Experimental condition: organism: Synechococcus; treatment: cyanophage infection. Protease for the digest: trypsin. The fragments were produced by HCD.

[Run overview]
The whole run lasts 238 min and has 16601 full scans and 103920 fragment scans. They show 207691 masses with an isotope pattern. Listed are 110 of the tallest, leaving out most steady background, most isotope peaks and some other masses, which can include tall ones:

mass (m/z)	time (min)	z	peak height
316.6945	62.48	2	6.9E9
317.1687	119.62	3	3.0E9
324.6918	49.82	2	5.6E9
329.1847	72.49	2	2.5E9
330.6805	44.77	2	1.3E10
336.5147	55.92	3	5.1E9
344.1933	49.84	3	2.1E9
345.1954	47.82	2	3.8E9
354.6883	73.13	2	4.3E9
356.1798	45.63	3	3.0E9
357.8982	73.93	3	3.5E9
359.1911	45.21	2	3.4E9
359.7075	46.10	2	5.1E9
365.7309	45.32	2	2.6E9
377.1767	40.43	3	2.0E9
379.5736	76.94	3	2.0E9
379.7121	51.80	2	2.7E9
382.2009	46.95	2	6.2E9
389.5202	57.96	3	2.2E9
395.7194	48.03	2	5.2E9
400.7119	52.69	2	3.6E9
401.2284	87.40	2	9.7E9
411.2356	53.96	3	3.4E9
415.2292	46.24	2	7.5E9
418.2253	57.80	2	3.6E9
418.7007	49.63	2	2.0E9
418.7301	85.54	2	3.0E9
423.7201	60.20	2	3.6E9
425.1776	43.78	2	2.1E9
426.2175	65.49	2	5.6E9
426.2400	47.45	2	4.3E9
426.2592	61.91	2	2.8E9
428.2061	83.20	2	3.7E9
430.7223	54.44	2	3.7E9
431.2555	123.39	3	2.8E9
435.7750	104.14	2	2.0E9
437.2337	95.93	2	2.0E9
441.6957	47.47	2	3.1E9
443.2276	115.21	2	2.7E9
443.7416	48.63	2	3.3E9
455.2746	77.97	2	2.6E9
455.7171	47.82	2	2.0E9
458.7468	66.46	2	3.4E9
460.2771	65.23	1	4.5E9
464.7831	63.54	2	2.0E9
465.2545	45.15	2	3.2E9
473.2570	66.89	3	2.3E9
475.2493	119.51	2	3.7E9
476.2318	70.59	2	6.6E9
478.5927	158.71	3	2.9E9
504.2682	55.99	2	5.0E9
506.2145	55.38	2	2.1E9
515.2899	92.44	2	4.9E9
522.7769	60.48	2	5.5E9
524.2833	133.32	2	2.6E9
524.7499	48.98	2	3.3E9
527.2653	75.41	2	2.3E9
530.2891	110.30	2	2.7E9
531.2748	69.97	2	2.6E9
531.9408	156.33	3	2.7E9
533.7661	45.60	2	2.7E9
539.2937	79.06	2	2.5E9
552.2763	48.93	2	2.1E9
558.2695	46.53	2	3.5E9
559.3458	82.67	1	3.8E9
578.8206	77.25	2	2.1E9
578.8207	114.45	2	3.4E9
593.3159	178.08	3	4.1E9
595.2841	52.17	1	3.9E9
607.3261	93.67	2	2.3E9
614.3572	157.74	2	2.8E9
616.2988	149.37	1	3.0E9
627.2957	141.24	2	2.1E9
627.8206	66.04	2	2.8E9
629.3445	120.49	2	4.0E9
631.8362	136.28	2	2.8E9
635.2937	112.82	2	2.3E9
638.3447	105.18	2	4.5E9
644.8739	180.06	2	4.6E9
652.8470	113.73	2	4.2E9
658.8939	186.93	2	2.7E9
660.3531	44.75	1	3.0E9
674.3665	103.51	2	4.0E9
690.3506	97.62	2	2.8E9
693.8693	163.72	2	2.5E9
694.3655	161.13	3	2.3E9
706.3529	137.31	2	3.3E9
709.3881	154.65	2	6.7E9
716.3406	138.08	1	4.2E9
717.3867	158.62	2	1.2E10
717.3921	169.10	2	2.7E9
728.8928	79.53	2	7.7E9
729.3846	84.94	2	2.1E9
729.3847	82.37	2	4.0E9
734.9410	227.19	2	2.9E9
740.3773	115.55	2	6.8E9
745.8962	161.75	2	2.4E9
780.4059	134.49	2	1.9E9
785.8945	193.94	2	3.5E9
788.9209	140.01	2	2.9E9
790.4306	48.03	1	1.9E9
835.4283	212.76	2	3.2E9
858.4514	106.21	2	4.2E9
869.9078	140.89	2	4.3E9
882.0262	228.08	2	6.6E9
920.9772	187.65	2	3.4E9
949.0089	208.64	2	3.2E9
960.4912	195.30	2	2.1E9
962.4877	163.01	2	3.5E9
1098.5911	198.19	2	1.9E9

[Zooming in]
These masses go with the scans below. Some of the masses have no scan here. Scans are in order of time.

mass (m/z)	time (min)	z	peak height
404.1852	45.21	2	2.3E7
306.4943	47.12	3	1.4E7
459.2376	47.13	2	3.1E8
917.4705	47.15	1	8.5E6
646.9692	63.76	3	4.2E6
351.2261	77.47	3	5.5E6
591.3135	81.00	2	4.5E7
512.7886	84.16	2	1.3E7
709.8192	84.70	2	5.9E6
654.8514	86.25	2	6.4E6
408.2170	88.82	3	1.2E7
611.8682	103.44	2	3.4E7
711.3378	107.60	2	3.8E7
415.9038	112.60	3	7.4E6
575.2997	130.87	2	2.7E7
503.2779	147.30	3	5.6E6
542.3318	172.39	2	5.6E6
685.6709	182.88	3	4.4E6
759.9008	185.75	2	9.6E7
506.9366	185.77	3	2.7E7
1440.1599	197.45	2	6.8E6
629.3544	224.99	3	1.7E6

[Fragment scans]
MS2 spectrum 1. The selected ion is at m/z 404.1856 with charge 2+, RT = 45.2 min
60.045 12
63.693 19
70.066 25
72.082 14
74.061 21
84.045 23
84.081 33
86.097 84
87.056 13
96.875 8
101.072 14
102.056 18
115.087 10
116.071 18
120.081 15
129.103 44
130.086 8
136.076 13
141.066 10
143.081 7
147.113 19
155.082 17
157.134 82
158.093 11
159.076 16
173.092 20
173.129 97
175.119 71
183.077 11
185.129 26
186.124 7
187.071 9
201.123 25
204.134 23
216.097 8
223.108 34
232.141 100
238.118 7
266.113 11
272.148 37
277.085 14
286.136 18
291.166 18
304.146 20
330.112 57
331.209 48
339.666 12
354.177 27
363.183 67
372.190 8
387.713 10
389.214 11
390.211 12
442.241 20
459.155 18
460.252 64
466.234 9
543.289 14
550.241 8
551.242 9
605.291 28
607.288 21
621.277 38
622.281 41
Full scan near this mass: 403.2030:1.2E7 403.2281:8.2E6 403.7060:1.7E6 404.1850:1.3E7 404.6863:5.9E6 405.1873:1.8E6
What each peak is: y1 (175.12), y2 (232.14), y3 (331.21), y4 (460.25), y5 (607.29), y5^2+ (304.15), y6^2+ (339.67), y1-17 (158.09), y4-18 (442.24), y5-64 (543.29), y5-64^2+ (272.15), b2-18 (183.08), b3-18 (330.11), b4-18 (459.16), a1 (102.06), a2 (173.09), parent-64^2+ (372.19), Imm-V (72.08), Imm-E-18 (84.05)
Match: EAM(ox)EVGR [high]

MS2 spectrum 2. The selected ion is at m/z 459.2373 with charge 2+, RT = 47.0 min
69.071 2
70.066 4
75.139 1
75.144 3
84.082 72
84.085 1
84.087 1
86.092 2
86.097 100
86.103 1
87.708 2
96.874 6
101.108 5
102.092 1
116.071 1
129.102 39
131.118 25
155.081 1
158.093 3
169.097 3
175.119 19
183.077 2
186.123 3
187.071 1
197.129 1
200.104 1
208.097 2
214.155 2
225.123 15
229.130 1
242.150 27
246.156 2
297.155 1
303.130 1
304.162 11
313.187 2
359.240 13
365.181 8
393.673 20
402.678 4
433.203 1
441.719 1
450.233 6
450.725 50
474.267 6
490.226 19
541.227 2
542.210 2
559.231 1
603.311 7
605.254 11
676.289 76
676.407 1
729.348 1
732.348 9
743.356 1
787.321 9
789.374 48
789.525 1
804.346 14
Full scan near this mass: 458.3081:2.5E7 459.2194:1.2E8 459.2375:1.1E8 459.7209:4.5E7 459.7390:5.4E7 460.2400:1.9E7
What each peak is: y1 (175.12), y2 (246.16), y3 (359.24), y4 (474.27), y5 (603.31), y6 (732.35), y7 (789.37), b2 (186.12), b5 (559.23), b7 (743.36), y1-17 (158.09), y2-17 (229.13), b2-17 (169.10), b3-18 (297.16), b5-18 (541.23), b5-17 (542.21), a1 (101.11), parent-18^2+ (450.23), parent-17^2+ (450.73), int GE (187.07), Imm-K-17 (84.08), Imm-L/I (86.10)
Match: KGEEDLAR [high]
Apparently also in the isolation window: IQADGEER (2+, m/z 459.22): b2 (242.15), y2 (304.16), b3 (313.19), y3 (433.20), y4 (490.23), y5 (605.25), y6 (676.29), y7 (804.35)

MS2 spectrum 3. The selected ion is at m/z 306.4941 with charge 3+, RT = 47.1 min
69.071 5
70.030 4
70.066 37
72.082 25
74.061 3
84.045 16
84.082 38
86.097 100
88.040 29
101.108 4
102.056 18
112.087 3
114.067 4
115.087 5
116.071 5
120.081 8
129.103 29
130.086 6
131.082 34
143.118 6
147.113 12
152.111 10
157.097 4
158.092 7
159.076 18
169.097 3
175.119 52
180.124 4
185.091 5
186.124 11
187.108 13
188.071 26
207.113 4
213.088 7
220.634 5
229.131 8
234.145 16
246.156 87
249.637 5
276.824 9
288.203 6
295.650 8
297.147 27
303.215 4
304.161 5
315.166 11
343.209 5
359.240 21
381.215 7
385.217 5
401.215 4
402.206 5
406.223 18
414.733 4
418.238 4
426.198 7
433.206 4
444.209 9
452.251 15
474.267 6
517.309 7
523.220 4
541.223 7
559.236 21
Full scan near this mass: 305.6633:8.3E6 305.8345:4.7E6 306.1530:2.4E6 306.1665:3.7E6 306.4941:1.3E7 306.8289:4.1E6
The same neutral mass as scan 2, in a different charge state and at about the same time. Shared peaks include that scan's b2, b5, y1, y2, y3 and y4.
What each peak is: y1 (175.12), y2 (246.16), y3 (359.24), y3^2+ (180.12), y4 (474.27), b2 (186.12), b3 (315.17), b4 (444.21), b5 (559.24), y1-17 (158.09), y2-17 (229.13), b2-17 (169.10), b4-18 (426.20), b5-18 (541.22), a1 (101.11), Imm-E-18 (84.05), Imm-K-17 (84.08), Imm-L/I (86.10), Imm-D (88.04), Imm-E (102.06), Imm-R-17 (112.09)
Match: KGEEDLAR [high]

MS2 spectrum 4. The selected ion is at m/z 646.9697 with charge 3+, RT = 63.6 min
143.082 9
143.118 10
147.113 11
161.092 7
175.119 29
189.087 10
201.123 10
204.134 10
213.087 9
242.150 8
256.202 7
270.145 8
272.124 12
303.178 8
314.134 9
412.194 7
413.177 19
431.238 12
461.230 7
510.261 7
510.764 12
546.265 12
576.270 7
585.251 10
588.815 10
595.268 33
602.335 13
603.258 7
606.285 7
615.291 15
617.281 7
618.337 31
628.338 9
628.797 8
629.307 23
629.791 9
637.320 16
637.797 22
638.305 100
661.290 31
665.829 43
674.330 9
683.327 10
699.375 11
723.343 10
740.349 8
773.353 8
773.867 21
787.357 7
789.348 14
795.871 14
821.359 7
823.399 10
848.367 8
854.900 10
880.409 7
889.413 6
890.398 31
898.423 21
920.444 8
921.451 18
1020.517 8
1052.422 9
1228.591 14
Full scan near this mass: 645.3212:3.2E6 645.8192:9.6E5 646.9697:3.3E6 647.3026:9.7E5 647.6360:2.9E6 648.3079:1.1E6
What each peak is: y1 (175.12), y2 (303.18), y3 (431.24), y4 (546.27), y5 (661.29), y6 (789.35), y7 (890.40), y10 (1228.59), y11^2+ (683.33), y12^2+ (740.35), y14^2+ (854.90), y15^2+ (898.42), b8 (921.45), b8^2+ (461.23), y10-17^2+ (606.29), y11-18^2+ (674.33), y13-17^2+ (795.87), y15-18^2+ (889.41), b2-18 (213.09), b3-18 (314.13)
Match: (ac)-TSTQNHPLQTQDDQQR [high]

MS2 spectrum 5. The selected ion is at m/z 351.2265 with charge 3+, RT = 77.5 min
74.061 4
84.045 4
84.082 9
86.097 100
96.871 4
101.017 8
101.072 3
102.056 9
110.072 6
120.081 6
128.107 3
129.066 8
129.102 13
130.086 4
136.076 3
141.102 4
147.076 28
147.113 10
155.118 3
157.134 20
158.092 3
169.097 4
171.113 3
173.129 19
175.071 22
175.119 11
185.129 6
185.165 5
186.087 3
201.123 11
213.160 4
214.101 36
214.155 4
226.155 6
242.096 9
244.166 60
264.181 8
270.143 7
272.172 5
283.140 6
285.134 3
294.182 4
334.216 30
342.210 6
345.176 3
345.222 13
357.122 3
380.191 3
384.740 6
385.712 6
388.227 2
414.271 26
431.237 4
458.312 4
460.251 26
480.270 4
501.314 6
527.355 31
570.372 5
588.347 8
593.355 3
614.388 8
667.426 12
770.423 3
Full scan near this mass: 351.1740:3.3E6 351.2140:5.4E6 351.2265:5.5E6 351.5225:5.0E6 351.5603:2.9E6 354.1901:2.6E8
What each peak is: y1 (147.11), y1^2+ (74.06), y2 (244.17), y5 (570.37), y6 (667.43), y6^2+ (334.22), y7^2+ (384.74), b2 (185.13), y1-18 (129.10), y1-17 (130.09), y2-18 (226.16), a2 (157.13), parent-18^3+ (345.22), Imm-K-17 (84.08), Imm-L/I (86.10)
Match: ALVTPGIRPK [high]

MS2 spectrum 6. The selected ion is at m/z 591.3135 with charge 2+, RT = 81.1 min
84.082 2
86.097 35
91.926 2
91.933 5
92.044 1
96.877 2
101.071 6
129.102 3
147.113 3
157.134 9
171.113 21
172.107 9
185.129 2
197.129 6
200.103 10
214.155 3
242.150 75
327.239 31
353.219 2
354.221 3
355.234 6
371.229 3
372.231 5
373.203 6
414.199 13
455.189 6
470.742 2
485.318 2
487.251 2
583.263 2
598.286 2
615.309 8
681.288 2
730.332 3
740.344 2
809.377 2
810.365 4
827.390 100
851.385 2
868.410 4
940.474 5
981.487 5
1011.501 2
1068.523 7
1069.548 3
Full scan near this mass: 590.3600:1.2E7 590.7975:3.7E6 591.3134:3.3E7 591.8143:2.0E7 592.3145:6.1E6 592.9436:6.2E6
What each peak is: y1 (147.11), y4 (487.25), y5 (615.31), y6 (730.33), y7 (827.39), y7^2+ (414.20), y8 (940.47), y8^2+ (470.74), y9 (1011.50), y10 (1068.52), b2 (171.11), b3 (242.15), b4 (355.23), y1-18 (129.10), y5-17 (598.29), y7-18 (809.38), y7-17 (810.37), a3 (214.16), a4 (327.24), int AI-28 (157.13), int AI (185.13), int PDQN (455.19), int PDQNPE (681.29), Imm-K-17 (84.08), Imm-L/I (86.10), Imm-Q (101.07)
Match: IGAIPDQNPEK [high]

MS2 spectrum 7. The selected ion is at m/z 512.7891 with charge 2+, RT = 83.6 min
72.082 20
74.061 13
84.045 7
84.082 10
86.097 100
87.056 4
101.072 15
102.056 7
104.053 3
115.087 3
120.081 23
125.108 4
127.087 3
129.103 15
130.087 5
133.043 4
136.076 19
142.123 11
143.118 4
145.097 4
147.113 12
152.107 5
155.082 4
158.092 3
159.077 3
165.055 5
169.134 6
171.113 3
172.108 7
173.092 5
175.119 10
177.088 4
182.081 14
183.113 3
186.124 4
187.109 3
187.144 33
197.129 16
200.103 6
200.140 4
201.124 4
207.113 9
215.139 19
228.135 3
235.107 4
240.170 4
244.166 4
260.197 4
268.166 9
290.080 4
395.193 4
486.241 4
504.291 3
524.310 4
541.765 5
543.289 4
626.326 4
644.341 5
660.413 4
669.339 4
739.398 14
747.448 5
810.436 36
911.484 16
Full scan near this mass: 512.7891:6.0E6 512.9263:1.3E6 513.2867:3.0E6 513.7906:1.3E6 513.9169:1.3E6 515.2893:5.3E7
What each peak is: y1 (147.11), y2 (260.20), y4 (524.31), y6 (739.40), y7 (810.44), y8 (911.48), b2 (215.14), y1-18 (129.10), y1-17 (130.09), b2-18 (197.13), b3-18 (268.17), a2 (187.14), int TA-28 (145.10), int TA-18 (155.08), int AS (159.08), int TA (173.09), Imm-T (74.06), Imm-Q-17 (84.05), Imm-K-17 (84.08), Imm-L/I (86.10), Imm-Q (101.07), Imm-Y (136.08)
Match: LTASQTYLK [high]

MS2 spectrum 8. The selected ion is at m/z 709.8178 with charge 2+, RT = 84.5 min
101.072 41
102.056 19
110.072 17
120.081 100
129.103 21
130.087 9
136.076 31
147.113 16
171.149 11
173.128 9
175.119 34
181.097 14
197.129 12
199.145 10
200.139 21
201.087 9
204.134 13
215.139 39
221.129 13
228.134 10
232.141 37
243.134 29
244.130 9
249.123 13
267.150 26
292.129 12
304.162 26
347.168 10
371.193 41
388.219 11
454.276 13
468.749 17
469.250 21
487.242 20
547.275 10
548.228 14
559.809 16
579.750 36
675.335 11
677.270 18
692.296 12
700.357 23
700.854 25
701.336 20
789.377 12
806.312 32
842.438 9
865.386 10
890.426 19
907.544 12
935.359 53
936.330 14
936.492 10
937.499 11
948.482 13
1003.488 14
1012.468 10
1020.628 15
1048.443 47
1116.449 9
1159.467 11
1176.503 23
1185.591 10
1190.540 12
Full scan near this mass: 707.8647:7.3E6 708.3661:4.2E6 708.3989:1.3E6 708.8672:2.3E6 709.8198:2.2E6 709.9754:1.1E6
What each peak is: y1 (175.12), y2 (304.16), y4 (548.23), y5 (677.27), y6 (806.31), y7 (935.36), y8 (1048.44), y9 (1176.50), b2 (243.13), b3 (371.19), y9-17 (1159.47), y9-18^2+ (579.75), a2 (215.14), Imm-Q (101.07), Imm-E (102.06)
Match: LEQLEEEEDER [high]

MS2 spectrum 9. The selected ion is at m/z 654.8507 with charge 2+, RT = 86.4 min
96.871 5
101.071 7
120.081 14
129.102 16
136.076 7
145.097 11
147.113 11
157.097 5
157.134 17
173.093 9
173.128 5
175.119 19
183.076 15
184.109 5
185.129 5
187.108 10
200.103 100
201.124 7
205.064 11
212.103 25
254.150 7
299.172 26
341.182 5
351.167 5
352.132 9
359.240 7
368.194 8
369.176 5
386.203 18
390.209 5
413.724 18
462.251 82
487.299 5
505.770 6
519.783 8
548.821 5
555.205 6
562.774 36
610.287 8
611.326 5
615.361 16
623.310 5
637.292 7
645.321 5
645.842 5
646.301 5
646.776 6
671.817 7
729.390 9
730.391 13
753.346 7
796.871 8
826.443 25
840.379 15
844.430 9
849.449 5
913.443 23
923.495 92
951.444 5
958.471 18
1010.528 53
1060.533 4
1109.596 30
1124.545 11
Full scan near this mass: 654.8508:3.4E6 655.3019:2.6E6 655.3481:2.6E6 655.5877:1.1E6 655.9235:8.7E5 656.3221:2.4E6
What each peak is: y1 (175.12), y3 (390.21), y6 (729.39), y7 (826.44), y7^2+ (413.72), y8 (923.50), y8^2+ (462.25), y9 (1010.53), y9^2+ (505.77), y10 (1109.60), b2 (200.10), b3 (299.17), b4 (386.20), b2-17 (183.08), b4-18 (368.19), b4-17 (369.18), parent-18^2+ (645.84), int VS (187.11), Imm-Q (101.07)
Match: AQVSPPPLESQR [high]
Apparently also in the isolation window: M(ox)GFNNDGAQALR (2+, m/z 655.30): b2 (205.06), b3 (352.13), y3 (359.24), y4 (487.30), y6 (615.36), y8 (844.43), y9 (958.47)

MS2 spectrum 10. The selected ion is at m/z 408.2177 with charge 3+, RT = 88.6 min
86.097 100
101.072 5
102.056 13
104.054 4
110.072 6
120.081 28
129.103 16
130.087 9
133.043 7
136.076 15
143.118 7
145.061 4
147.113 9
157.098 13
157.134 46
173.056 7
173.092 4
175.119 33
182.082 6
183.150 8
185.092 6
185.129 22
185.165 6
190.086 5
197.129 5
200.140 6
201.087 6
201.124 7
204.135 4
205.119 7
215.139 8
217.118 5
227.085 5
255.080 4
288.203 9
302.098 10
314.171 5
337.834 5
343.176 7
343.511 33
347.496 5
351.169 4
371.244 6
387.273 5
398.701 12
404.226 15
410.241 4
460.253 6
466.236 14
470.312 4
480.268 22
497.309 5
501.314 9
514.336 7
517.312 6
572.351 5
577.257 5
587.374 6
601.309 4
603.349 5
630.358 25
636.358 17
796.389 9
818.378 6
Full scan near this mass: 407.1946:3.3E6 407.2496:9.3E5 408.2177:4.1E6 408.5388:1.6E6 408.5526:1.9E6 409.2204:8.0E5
What each peak is: y1 (175.12), y3^2+ (205.12), y4 (480.27), y6 (636.36), y7 (796.39), y7^2+ (398.70), b2 (185.13), b3 (314.17), a2 (157.13), Imm-L/I (86.10), Imm-E (102.06), Imm-H (110.07), Imm-C(cam) (133.04)
Match: LAELC(cam)GVAPHR [high]

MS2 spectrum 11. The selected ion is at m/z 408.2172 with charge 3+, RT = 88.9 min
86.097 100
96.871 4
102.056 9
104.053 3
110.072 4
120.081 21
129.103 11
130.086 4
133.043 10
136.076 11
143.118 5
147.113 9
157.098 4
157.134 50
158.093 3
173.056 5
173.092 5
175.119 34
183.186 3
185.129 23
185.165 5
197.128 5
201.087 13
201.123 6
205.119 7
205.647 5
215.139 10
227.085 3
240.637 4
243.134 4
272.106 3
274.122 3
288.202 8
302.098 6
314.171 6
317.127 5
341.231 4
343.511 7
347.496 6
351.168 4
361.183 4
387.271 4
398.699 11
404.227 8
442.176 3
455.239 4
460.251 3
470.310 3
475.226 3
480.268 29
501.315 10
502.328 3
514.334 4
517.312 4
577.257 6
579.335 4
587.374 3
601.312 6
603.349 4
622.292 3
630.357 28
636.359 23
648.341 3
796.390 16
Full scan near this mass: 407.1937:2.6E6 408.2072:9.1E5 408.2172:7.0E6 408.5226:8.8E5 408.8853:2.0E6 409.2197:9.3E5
The same precursor as scan 10 and at about the same time. The peaks in common include that scan's b2, b3, y1, y3^2+, y4, y6, y7 and y7^2+.
What each peak is: y1 (175.12), y3^2+ (205.12), y4 (480.27), y4^2+ (240.64), y5 (579.34), y6 (636.36), y7 (796.39), y7^2+ (398.70), y8^2+ (455.24), b2 (185.13), b3 (314.17), y1-17 (158.09), a2 (157.13), int GV-28 (129.10), int GV (157.10), int AE-28 (173.09), int AE (201.09), int EL-28 (215.14), int EL (243.13), int LC(cam) (274.12), int C(cam)GV (317.13), Imm-L/I (86.10), Imm-E (102.06), Imm-H (110.07), Imm-C(cam) (133.04)
Match: LAELC(cam)GVAPHR [high]

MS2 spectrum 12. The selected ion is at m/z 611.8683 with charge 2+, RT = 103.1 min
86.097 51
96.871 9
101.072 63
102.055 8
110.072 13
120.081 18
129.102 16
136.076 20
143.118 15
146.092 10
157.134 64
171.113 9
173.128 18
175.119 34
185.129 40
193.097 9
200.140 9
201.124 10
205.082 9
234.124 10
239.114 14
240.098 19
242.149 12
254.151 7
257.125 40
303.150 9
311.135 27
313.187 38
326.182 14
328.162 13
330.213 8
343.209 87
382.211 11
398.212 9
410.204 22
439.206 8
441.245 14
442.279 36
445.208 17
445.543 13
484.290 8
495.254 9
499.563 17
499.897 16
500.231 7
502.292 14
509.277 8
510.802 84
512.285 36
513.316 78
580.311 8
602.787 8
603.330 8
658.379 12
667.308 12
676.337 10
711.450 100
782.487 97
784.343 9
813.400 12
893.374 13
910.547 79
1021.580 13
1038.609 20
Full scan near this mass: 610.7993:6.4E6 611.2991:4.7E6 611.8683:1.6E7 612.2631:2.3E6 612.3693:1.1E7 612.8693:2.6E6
What each peak is: y1 (175.12), y3 (343.21), y4 (442.28), y5 (513.32), y7 (711.45), y8 (782.49), y9 (910.55), y10 (1038.61), b2 (185.13), b3 (313.19), b4 (441.25), b5 (512.29), y3-17 (326.18), y10-17 (1021.58), b5-17 (495.25), a2 (157.13), a5 (484.29), int AV-28 (143.12), int AV (171.11), int IQ (242.15), int QQ (257.13), int QQA (328.16), Imm-L/I (86.10), Imm-Q (101.07)
Match: AIQQAVVAVPAR [high]

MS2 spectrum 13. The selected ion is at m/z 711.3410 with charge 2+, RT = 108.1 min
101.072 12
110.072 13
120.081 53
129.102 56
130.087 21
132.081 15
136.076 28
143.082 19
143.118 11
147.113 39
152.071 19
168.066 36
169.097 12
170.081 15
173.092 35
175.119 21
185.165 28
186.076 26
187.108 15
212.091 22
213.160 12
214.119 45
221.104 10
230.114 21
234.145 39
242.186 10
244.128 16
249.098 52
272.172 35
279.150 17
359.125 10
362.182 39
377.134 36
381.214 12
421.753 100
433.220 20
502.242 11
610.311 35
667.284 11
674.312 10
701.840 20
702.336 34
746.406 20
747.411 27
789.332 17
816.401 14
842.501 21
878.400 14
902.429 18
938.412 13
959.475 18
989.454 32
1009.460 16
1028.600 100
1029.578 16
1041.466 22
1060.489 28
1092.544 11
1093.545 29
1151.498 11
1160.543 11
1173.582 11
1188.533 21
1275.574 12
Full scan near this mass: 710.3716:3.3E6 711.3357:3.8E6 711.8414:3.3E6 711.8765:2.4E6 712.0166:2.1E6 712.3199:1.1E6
What each peak is: y1 (175.12), y2 (272.17), y6 (674.31), y7 (789.33), y8 (902.43), y9 (989.45), y10 (1060.49), y11 (1173.58), b2 (249.10), b3 (362.18), b4 (433.22), b5-18 (502.24), a2 (221.10), parent-18^2+ (702.34), Imm-Q (101.07), Imm-H (110.07)
Match: (pyro)-QHLASLDDEASPR [high]

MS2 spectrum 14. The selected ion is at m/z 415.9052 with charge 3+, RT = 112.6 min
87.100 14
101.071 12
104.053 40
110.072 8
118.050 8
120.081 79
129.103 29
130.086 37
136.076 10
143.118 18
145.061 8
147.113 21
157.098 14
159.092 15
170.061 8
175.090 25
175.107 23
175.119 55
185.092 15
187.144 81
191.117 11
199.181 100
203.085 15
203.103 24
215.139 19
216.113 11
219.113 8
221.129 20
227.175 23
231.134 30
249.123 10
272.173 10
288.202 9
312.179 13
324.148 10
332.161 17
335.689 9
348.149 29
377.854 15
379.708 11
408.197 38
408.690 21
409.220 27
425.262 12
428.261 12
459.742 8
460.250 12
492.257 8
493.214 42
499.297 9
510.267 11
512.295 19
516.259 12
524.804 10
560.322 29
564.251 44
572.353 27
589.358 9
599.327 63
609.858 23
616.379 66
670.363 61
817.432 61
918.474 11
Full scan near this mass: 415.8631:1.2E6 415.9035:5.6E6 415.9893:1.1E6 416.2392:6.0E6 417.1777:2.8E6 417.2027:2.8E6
What each peak is: y1 (175.12), y2 (312.18), y3 (425.26), y4 (512.30), y5 (599.33), y6 (670.36), y6^2+ (335.69), y7 (817.43), y7^2+ (409.22), y8 (918.47), y8^2+ (459.74), y9^2+ (510.27), b2 (227.18), a2 (199.18), Imm-H (110.07), Imm-F (120.08)
Match: IITTFASSIHR [high]

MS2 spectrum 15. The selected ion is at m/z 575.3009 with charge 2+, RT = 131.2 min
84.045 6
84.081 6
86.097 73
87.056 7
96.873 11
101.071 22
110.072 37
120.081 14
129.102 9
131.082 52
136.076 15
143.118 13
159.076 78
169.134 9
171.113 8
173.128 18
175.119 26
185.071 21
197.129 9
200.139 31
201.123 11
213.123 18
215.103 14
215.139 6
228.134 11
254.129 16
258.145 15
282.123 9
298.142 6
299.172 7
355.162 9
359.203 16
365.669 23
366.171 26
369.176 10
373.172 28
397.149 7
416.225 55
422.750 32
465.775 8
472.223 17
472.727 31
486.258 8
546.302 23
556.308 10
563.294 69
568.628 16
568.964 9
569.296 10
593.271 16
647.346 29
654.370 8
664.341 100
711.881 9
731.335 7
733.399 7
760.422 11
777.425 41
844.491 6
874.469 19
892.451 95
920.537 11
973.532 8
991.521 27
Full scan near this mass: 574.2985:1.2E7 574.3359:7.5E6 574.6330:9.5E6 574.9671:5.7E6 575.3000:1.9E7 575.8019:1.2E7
What each peak is: y1 (175.12), y3 (359.20), y4 (416.23), y5 (563.29), y6 (664.34), y7 (777.43), y8 (892.45), y9 (991.52), b2 (159.08), b3 (258.15), b4 (373.17), b5 (486.26), b4-18 (355.16), b6-18 (569.30), a2 (131.08), int AV-28 (143.12), int AV (171.11), int LT-18 (197.13), int VD (215.10), int LT (215.14), Imm-L/I (86.10), Imm-F (120.08)
Match: SAVDLTFGPSR [high]

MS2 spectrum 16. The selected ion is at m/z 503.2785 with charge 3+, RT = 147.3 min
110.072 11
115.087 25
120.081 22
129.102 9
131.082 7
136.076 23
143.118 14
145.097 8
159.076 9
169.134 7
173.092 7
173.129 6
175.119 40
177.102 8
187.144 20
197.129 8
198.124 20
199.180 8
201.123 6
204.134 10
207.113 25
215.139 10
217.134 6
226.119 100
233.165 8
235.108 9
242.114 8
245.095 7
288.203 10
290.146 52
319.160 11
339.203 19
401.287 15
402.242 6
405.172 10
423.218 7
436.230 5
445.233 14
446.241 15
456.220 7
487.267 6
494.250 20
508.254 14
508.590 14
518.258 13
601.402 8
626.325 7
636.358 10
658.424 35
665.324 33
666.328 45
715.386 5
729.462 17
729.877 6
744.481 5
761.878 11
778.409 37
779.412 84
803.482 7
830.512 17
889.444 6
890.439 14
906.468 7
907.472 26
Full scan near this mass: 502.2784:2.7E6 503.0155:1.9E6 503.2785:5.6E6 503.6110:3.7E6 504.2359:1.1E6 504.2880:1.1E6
What each peak is: y1 (175.12), y2 (288.20), y3 (401.29), y5 (601.40), y6 (658.42), y7 (729.46), y8 (830.51), b2 (235.11), a2 (207.11), Imm-Y (136.08)
Match: AYGGETVTAGSILIR [high]

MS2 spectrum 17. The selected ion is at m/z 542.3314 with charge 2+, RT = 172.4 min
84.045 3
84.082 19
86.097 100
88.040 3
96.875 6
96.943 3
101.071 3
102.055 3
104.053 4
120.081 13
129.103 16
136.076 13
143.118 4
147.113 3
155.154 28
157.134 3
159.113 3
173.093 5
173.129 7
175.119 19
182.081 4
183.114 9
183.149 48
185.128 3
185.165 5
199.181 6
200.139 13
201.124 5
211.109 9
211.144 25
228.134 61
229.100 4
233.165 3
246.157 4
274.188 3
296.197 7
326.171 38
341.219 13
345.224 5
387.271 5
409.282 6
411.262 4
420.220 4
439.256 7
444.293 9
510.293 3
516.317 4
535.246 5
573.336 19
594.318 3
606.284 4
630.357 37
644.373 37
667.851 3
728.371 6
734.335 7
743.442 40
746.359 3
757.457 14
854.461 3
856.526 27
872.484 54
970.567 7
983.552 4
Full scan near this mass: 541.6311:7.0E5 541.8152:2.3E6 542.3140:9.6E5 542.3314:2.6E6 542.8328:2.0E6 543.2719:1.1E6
What each peak is: y1 (175.12), y2 (274.19), y3 (387.27), y4 (516.32), y5 (630.36), y6 (743.44), y7 (856.53), y8 (970.57), b2 (228.13), b3 (341.22), b2-17 (211.11), a2 (200.14), Imm-E-18 (84.05), Imm-L/I (86.10), Imm-E (102.06)
Match: LNIINEIVR [high]

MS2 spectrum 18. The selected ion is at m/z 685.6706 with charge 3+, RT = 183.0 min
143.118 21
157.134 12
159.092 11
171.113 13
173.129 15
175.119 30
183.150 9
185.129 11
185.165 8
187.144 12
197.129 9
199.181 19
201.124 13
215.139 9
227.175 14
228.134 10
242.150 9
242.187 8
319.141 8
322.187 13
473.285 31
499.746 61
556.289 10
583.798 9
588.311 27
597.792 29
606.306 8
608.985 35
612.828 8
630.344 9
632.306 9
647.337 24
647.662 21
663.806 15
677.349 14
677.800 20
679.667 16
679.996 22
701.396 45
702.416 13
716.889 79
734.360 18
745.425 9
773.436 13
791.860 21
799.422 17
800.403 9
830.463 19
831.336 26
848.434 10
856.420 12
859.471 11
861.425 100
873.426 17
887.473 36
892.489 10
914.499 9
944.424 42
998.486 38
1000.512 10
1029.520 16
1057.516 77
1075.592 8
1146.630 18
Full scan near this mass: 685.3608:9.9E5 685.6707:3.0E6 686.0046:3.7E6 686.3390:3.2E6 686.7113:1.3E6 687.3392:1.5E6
What each peak is: y4 (473.29), y5 (588.31), y6 (701.40), y7 (861.43), y8 (998.49), y8^2+ (499.75), y9^2+ (556.29), y10^2+ (612.83), y11^2+ (677.35), y14^2+ (856.42), y15^3+ (608.99), b7 (831.34), b8 (944.42), b9 (1057.52), b10^2+ (597.79), b11^2+ (677.80), b12^2+ (734.36), b13^2+ (791.86), a9 (1029.52), parent-18^3+ (679.67), parent-17^3+ (680.00), int IS-28 (173.13), int IL-28 (199.18), int IS (201.12), int IL (227.18), int QL (242.15)
Match: DDISRDEILHC(cam)LDQLRG [high]

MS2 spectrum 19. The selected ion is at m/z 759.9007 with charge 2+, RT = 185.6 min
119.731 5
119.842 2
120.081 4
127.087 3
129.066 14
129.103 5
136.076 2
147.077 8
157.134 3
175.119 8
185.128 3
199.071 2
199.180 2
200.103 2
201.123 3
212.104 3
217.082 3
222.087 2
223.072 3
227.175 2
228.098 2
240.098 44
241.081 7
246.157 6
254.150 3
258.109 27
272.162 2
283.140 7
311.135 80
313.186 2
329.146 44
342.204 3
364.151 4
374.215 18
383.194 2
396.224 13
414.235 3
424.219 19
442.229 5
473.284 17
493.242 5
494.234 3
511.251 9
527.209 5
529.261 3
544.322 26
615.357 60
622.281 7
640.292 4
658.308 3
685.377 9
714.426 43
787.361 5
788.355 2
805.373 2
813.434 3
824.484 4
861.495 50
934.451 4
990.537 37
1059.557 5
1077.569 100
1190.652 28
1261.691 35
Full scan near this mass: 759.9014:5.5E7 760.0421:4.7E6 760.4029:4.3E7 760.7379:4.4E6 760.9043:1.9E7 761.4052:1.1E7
What each peak is: y1 (175.12), y2 (246.16), y3 (374.22), y4 (473.28), y5 (544.32), y6 (615.36), y7 (714.43), y8 (861.50), y9 (990.54), y10 (1077.57), y11 (1190.65), y12 (1261.69), b2 (258.11), b3 (329.15), b4 (442.23), b5 (529.26), b6 (658.31), b7 (805.37), y10-18 (1059.56), b2-18 (240.10), b2-17 (241.08), b3-18 (311.14), b4-18 (424.22), b5-18 (511.25), b6-18 (640.29), b7-18 (787.36), a4 (414.24), int AL-28 (157.13), int AL (185.13), int SE-18 (199.07), int QA (200.10), int LS (201.12), int SE (217.08), int ALS-18 (254.15), int ALS (272.16), int QAL (313.19), int SEF (364.15), Imm-F (120.08)
Match: EQALSEFVAAVQAR [high]

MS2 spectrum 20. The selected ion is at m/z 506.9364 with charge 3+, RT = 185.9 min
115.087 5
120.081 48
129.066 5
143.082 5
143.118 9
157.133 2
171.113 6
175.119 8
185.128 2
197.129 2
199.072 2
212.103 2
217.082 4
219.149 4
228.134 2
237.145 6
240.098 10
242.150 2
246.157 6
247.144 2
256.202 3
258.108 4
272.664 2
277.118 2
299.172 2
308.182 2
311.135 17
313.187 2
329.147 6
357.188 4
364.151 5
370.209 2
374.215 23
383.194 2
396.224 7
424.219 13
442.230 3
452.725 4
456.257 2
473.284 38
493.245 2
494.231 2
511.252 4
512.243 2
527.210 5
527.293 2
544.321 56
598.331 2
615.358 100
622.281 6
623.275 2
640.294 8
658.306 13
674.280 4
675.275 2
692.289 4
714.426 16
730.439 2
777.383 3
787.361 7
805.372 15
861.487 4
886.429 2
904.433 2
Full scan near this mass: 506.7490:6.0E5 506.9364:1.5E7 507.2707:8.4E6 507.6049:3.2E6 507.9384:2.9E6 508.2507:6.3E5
The same neutral mass as scan 19, at another charge and at about the same time. The peaks in common include scan 19's y1, y2, y3, y4, y5, y6, y7 and y8.
What each peak is: y1 (175.12), y2 (246.16), y3 (374.22), y4 (473.28), y4^2+ (237.15), y5 (544.32), y5^2+ (272.66), y6 (615.36), y6^2+ (308.18), y7 (714.43), y8 (861.49), b2 (258.11), b3 (329.15), b4 (442.23), b6 (658.31), b7 (805.37), b8 (904.43), y3-17 (357.19), y4-17 (456.26), y5-17 (527.29), y6-17 (598.33), b2-18 (240.10), b3-18 (311.14), b4-18 (424.22), b5-18 (511.25), b6-18 (640.29), b7-18 (787.36), b8-18 (886.43), a7 (777.38), int AA-28 (115.09), int AA (143.08), int VA-28 (143.12), int AL-28 (157.13), int VA (171.11), int AL (185.13), int SE-18 (199.07), int SE (217.08), int FV-28 (219.15), int VQ (228.13), int VAA (242.15), int FV (247.14), int EF (277.12), int AVQ (299.17), int QAL (313.19), int SEF (364.15), int AAVQ (370.21), Imm-F (120.08)
Match: EQALSEFVAAVQAR [high]

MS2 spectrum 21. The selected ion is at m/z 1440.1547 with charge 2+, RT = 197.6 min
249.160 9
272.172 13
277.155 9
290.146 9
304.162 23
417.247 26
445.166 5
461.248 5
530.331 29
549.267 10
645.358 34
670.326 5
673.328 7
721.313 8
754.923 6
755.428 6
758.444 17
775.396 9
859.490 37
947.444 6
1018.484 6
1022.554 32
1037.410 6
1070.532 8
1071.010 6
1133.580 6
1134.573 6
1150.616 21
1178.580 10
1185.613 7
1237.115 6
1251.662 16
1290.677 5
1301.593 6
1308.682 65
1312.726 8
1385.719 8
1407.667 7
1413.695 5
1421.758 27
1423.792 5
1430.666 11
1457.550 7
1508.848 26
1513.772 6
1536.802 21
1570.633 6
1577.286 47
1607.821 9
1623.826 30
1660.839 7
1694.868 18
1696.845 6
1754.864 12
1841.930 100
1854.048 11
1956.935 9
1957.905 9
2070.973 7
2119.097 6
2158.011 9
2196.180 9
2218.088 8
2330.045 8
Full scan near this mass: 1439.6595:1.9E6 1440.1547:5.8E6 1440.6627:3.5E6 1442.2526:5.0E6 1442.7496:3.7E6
What each peak is: y2 (304.16), y3 (417.25), y4 (530.33), y5 (645.36), y6 (758.44), y7 (859.49), y8 (1022.55), y9 (1150.62), y10 (1251.66), y11 (1308.68), y12 (1421.76), y13 (1536.80), y14 (1623.83), y15 (1694.87), y17 (1956.94), y18 (2070.97), y19 (2158.01), y21 (2330.05), y24^2+ (1301.59), b2 (277.16), b5 (549.27), b7 (721.31), b10 (1037.41), b14 (1457.55), b15 (1570.63), y9-17 (1133.58), y11-18 (1290.68), a2 (249.16), parent-64^2+ (1407.67), parent-18^2+ (1430.67)
Match: LYSNAGDSNDM(ox)ASDLGTQYTLDLLER selected as M+1 [high]

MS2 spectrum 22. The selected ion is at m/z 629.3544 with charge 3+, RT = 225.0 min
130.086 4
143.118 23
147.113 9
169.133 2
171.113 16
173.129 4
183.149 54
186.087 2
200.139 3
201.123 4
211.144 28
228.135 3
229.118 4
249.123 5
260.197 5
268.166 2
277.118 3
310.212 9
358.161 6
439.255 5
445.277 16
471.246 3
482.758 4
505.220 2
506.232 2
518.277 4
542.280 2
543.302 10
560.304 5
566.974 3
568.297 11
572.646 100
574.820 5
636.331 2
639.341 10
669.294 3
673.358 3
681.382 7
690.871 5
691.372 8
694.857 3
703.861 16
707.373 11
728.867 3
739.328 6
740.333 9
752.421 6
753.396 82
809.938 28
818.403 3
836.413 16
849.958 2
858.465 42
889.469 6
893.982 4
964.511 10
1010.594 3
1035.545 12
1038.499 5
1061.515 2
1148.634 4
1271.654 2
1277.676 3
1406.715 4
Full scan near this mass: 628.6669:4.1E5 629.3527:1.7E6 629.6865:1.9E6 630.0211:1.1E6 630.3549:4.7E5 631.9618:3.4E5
What each peak is: y1 (147.11), y2 (260.20), y4 (445.28), y5 (560.30), y6 (707.37), y7 (836.41), y8 (964.51), y8^2+ (482.76), y9 (1035.55), y9^2+ (518.28), y10 (1148.63), y10^2+ (574.82), y11 (1277.68), y11^2+ (639.34), y12 (1406.72), y12^2+ (703.86), y13^2+ (753.40), y14^2+ (809.94), y15^2+ (858.47), y15^3+ (572.65), y16^2+ (893.98), b2 (171.11), b3 (268.17), y1-17 (130.09), y7-18 (818.40), y12-18^2+ (694.86), y15-17^2+ (849.96), a2 (143.12), int PI-28 (183.15), int GQ (186.09), int AK (200.14), int VE-28 (201.12), int PI (211.14), int VE (229.12), int EF-28 (249.12), int EF (277.12), int PIV (310.21), int VEE (358.16), int PIVE (439.26), int IVEE (471.25), int PIVEE (568.30), int PIVEEI (681.38)
Match: VAPIVEEIAKEFDGQIK [fairly high]

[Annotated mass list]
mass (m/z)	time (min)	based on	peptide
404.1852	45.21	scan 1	EAM(ox)EVGR
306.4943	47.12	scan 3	KGEEDLAR
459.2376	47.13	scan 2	KGEEDLAR
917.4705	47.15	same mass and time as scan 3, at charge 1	KGEEDLAR
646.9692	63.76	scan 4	(ac)-TSTQNHPLQTQDDQQR
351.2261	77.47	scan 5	ALVTPGIRPK
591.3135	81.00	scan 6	IGAIPDQNPEK
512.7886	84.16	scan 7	LTASQTYLK
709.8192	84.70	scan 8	LEQLEEEEDER
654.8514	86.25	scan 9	AQVSPPPLESQR
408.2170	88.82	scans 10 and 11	LAELC(cam)GVAPHR
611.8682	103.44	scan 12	AIQQAVVAVPAR
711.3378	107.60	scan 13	(pyro)-QHLASLDDEASPR
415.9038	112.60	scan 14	IITTFASSIHR
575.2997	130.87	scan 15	SAVDLTFGPSR
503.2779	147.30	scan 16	AYGGETVTAGSILIR
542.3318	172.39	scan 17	LNIINEIVR
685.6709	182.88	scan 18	DDISRDEILHC(cam)LDQLRG
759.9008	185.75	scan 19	EQALSEFVAAVQAR
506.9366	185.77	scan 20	EQALSEFVAAVQAR
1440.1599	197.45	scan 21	LYSNAGDSNDM(ox)ASDLGTQYTLDLLER selected as M+1
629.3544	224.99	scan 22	VAPIVEEIAKEFDGQIK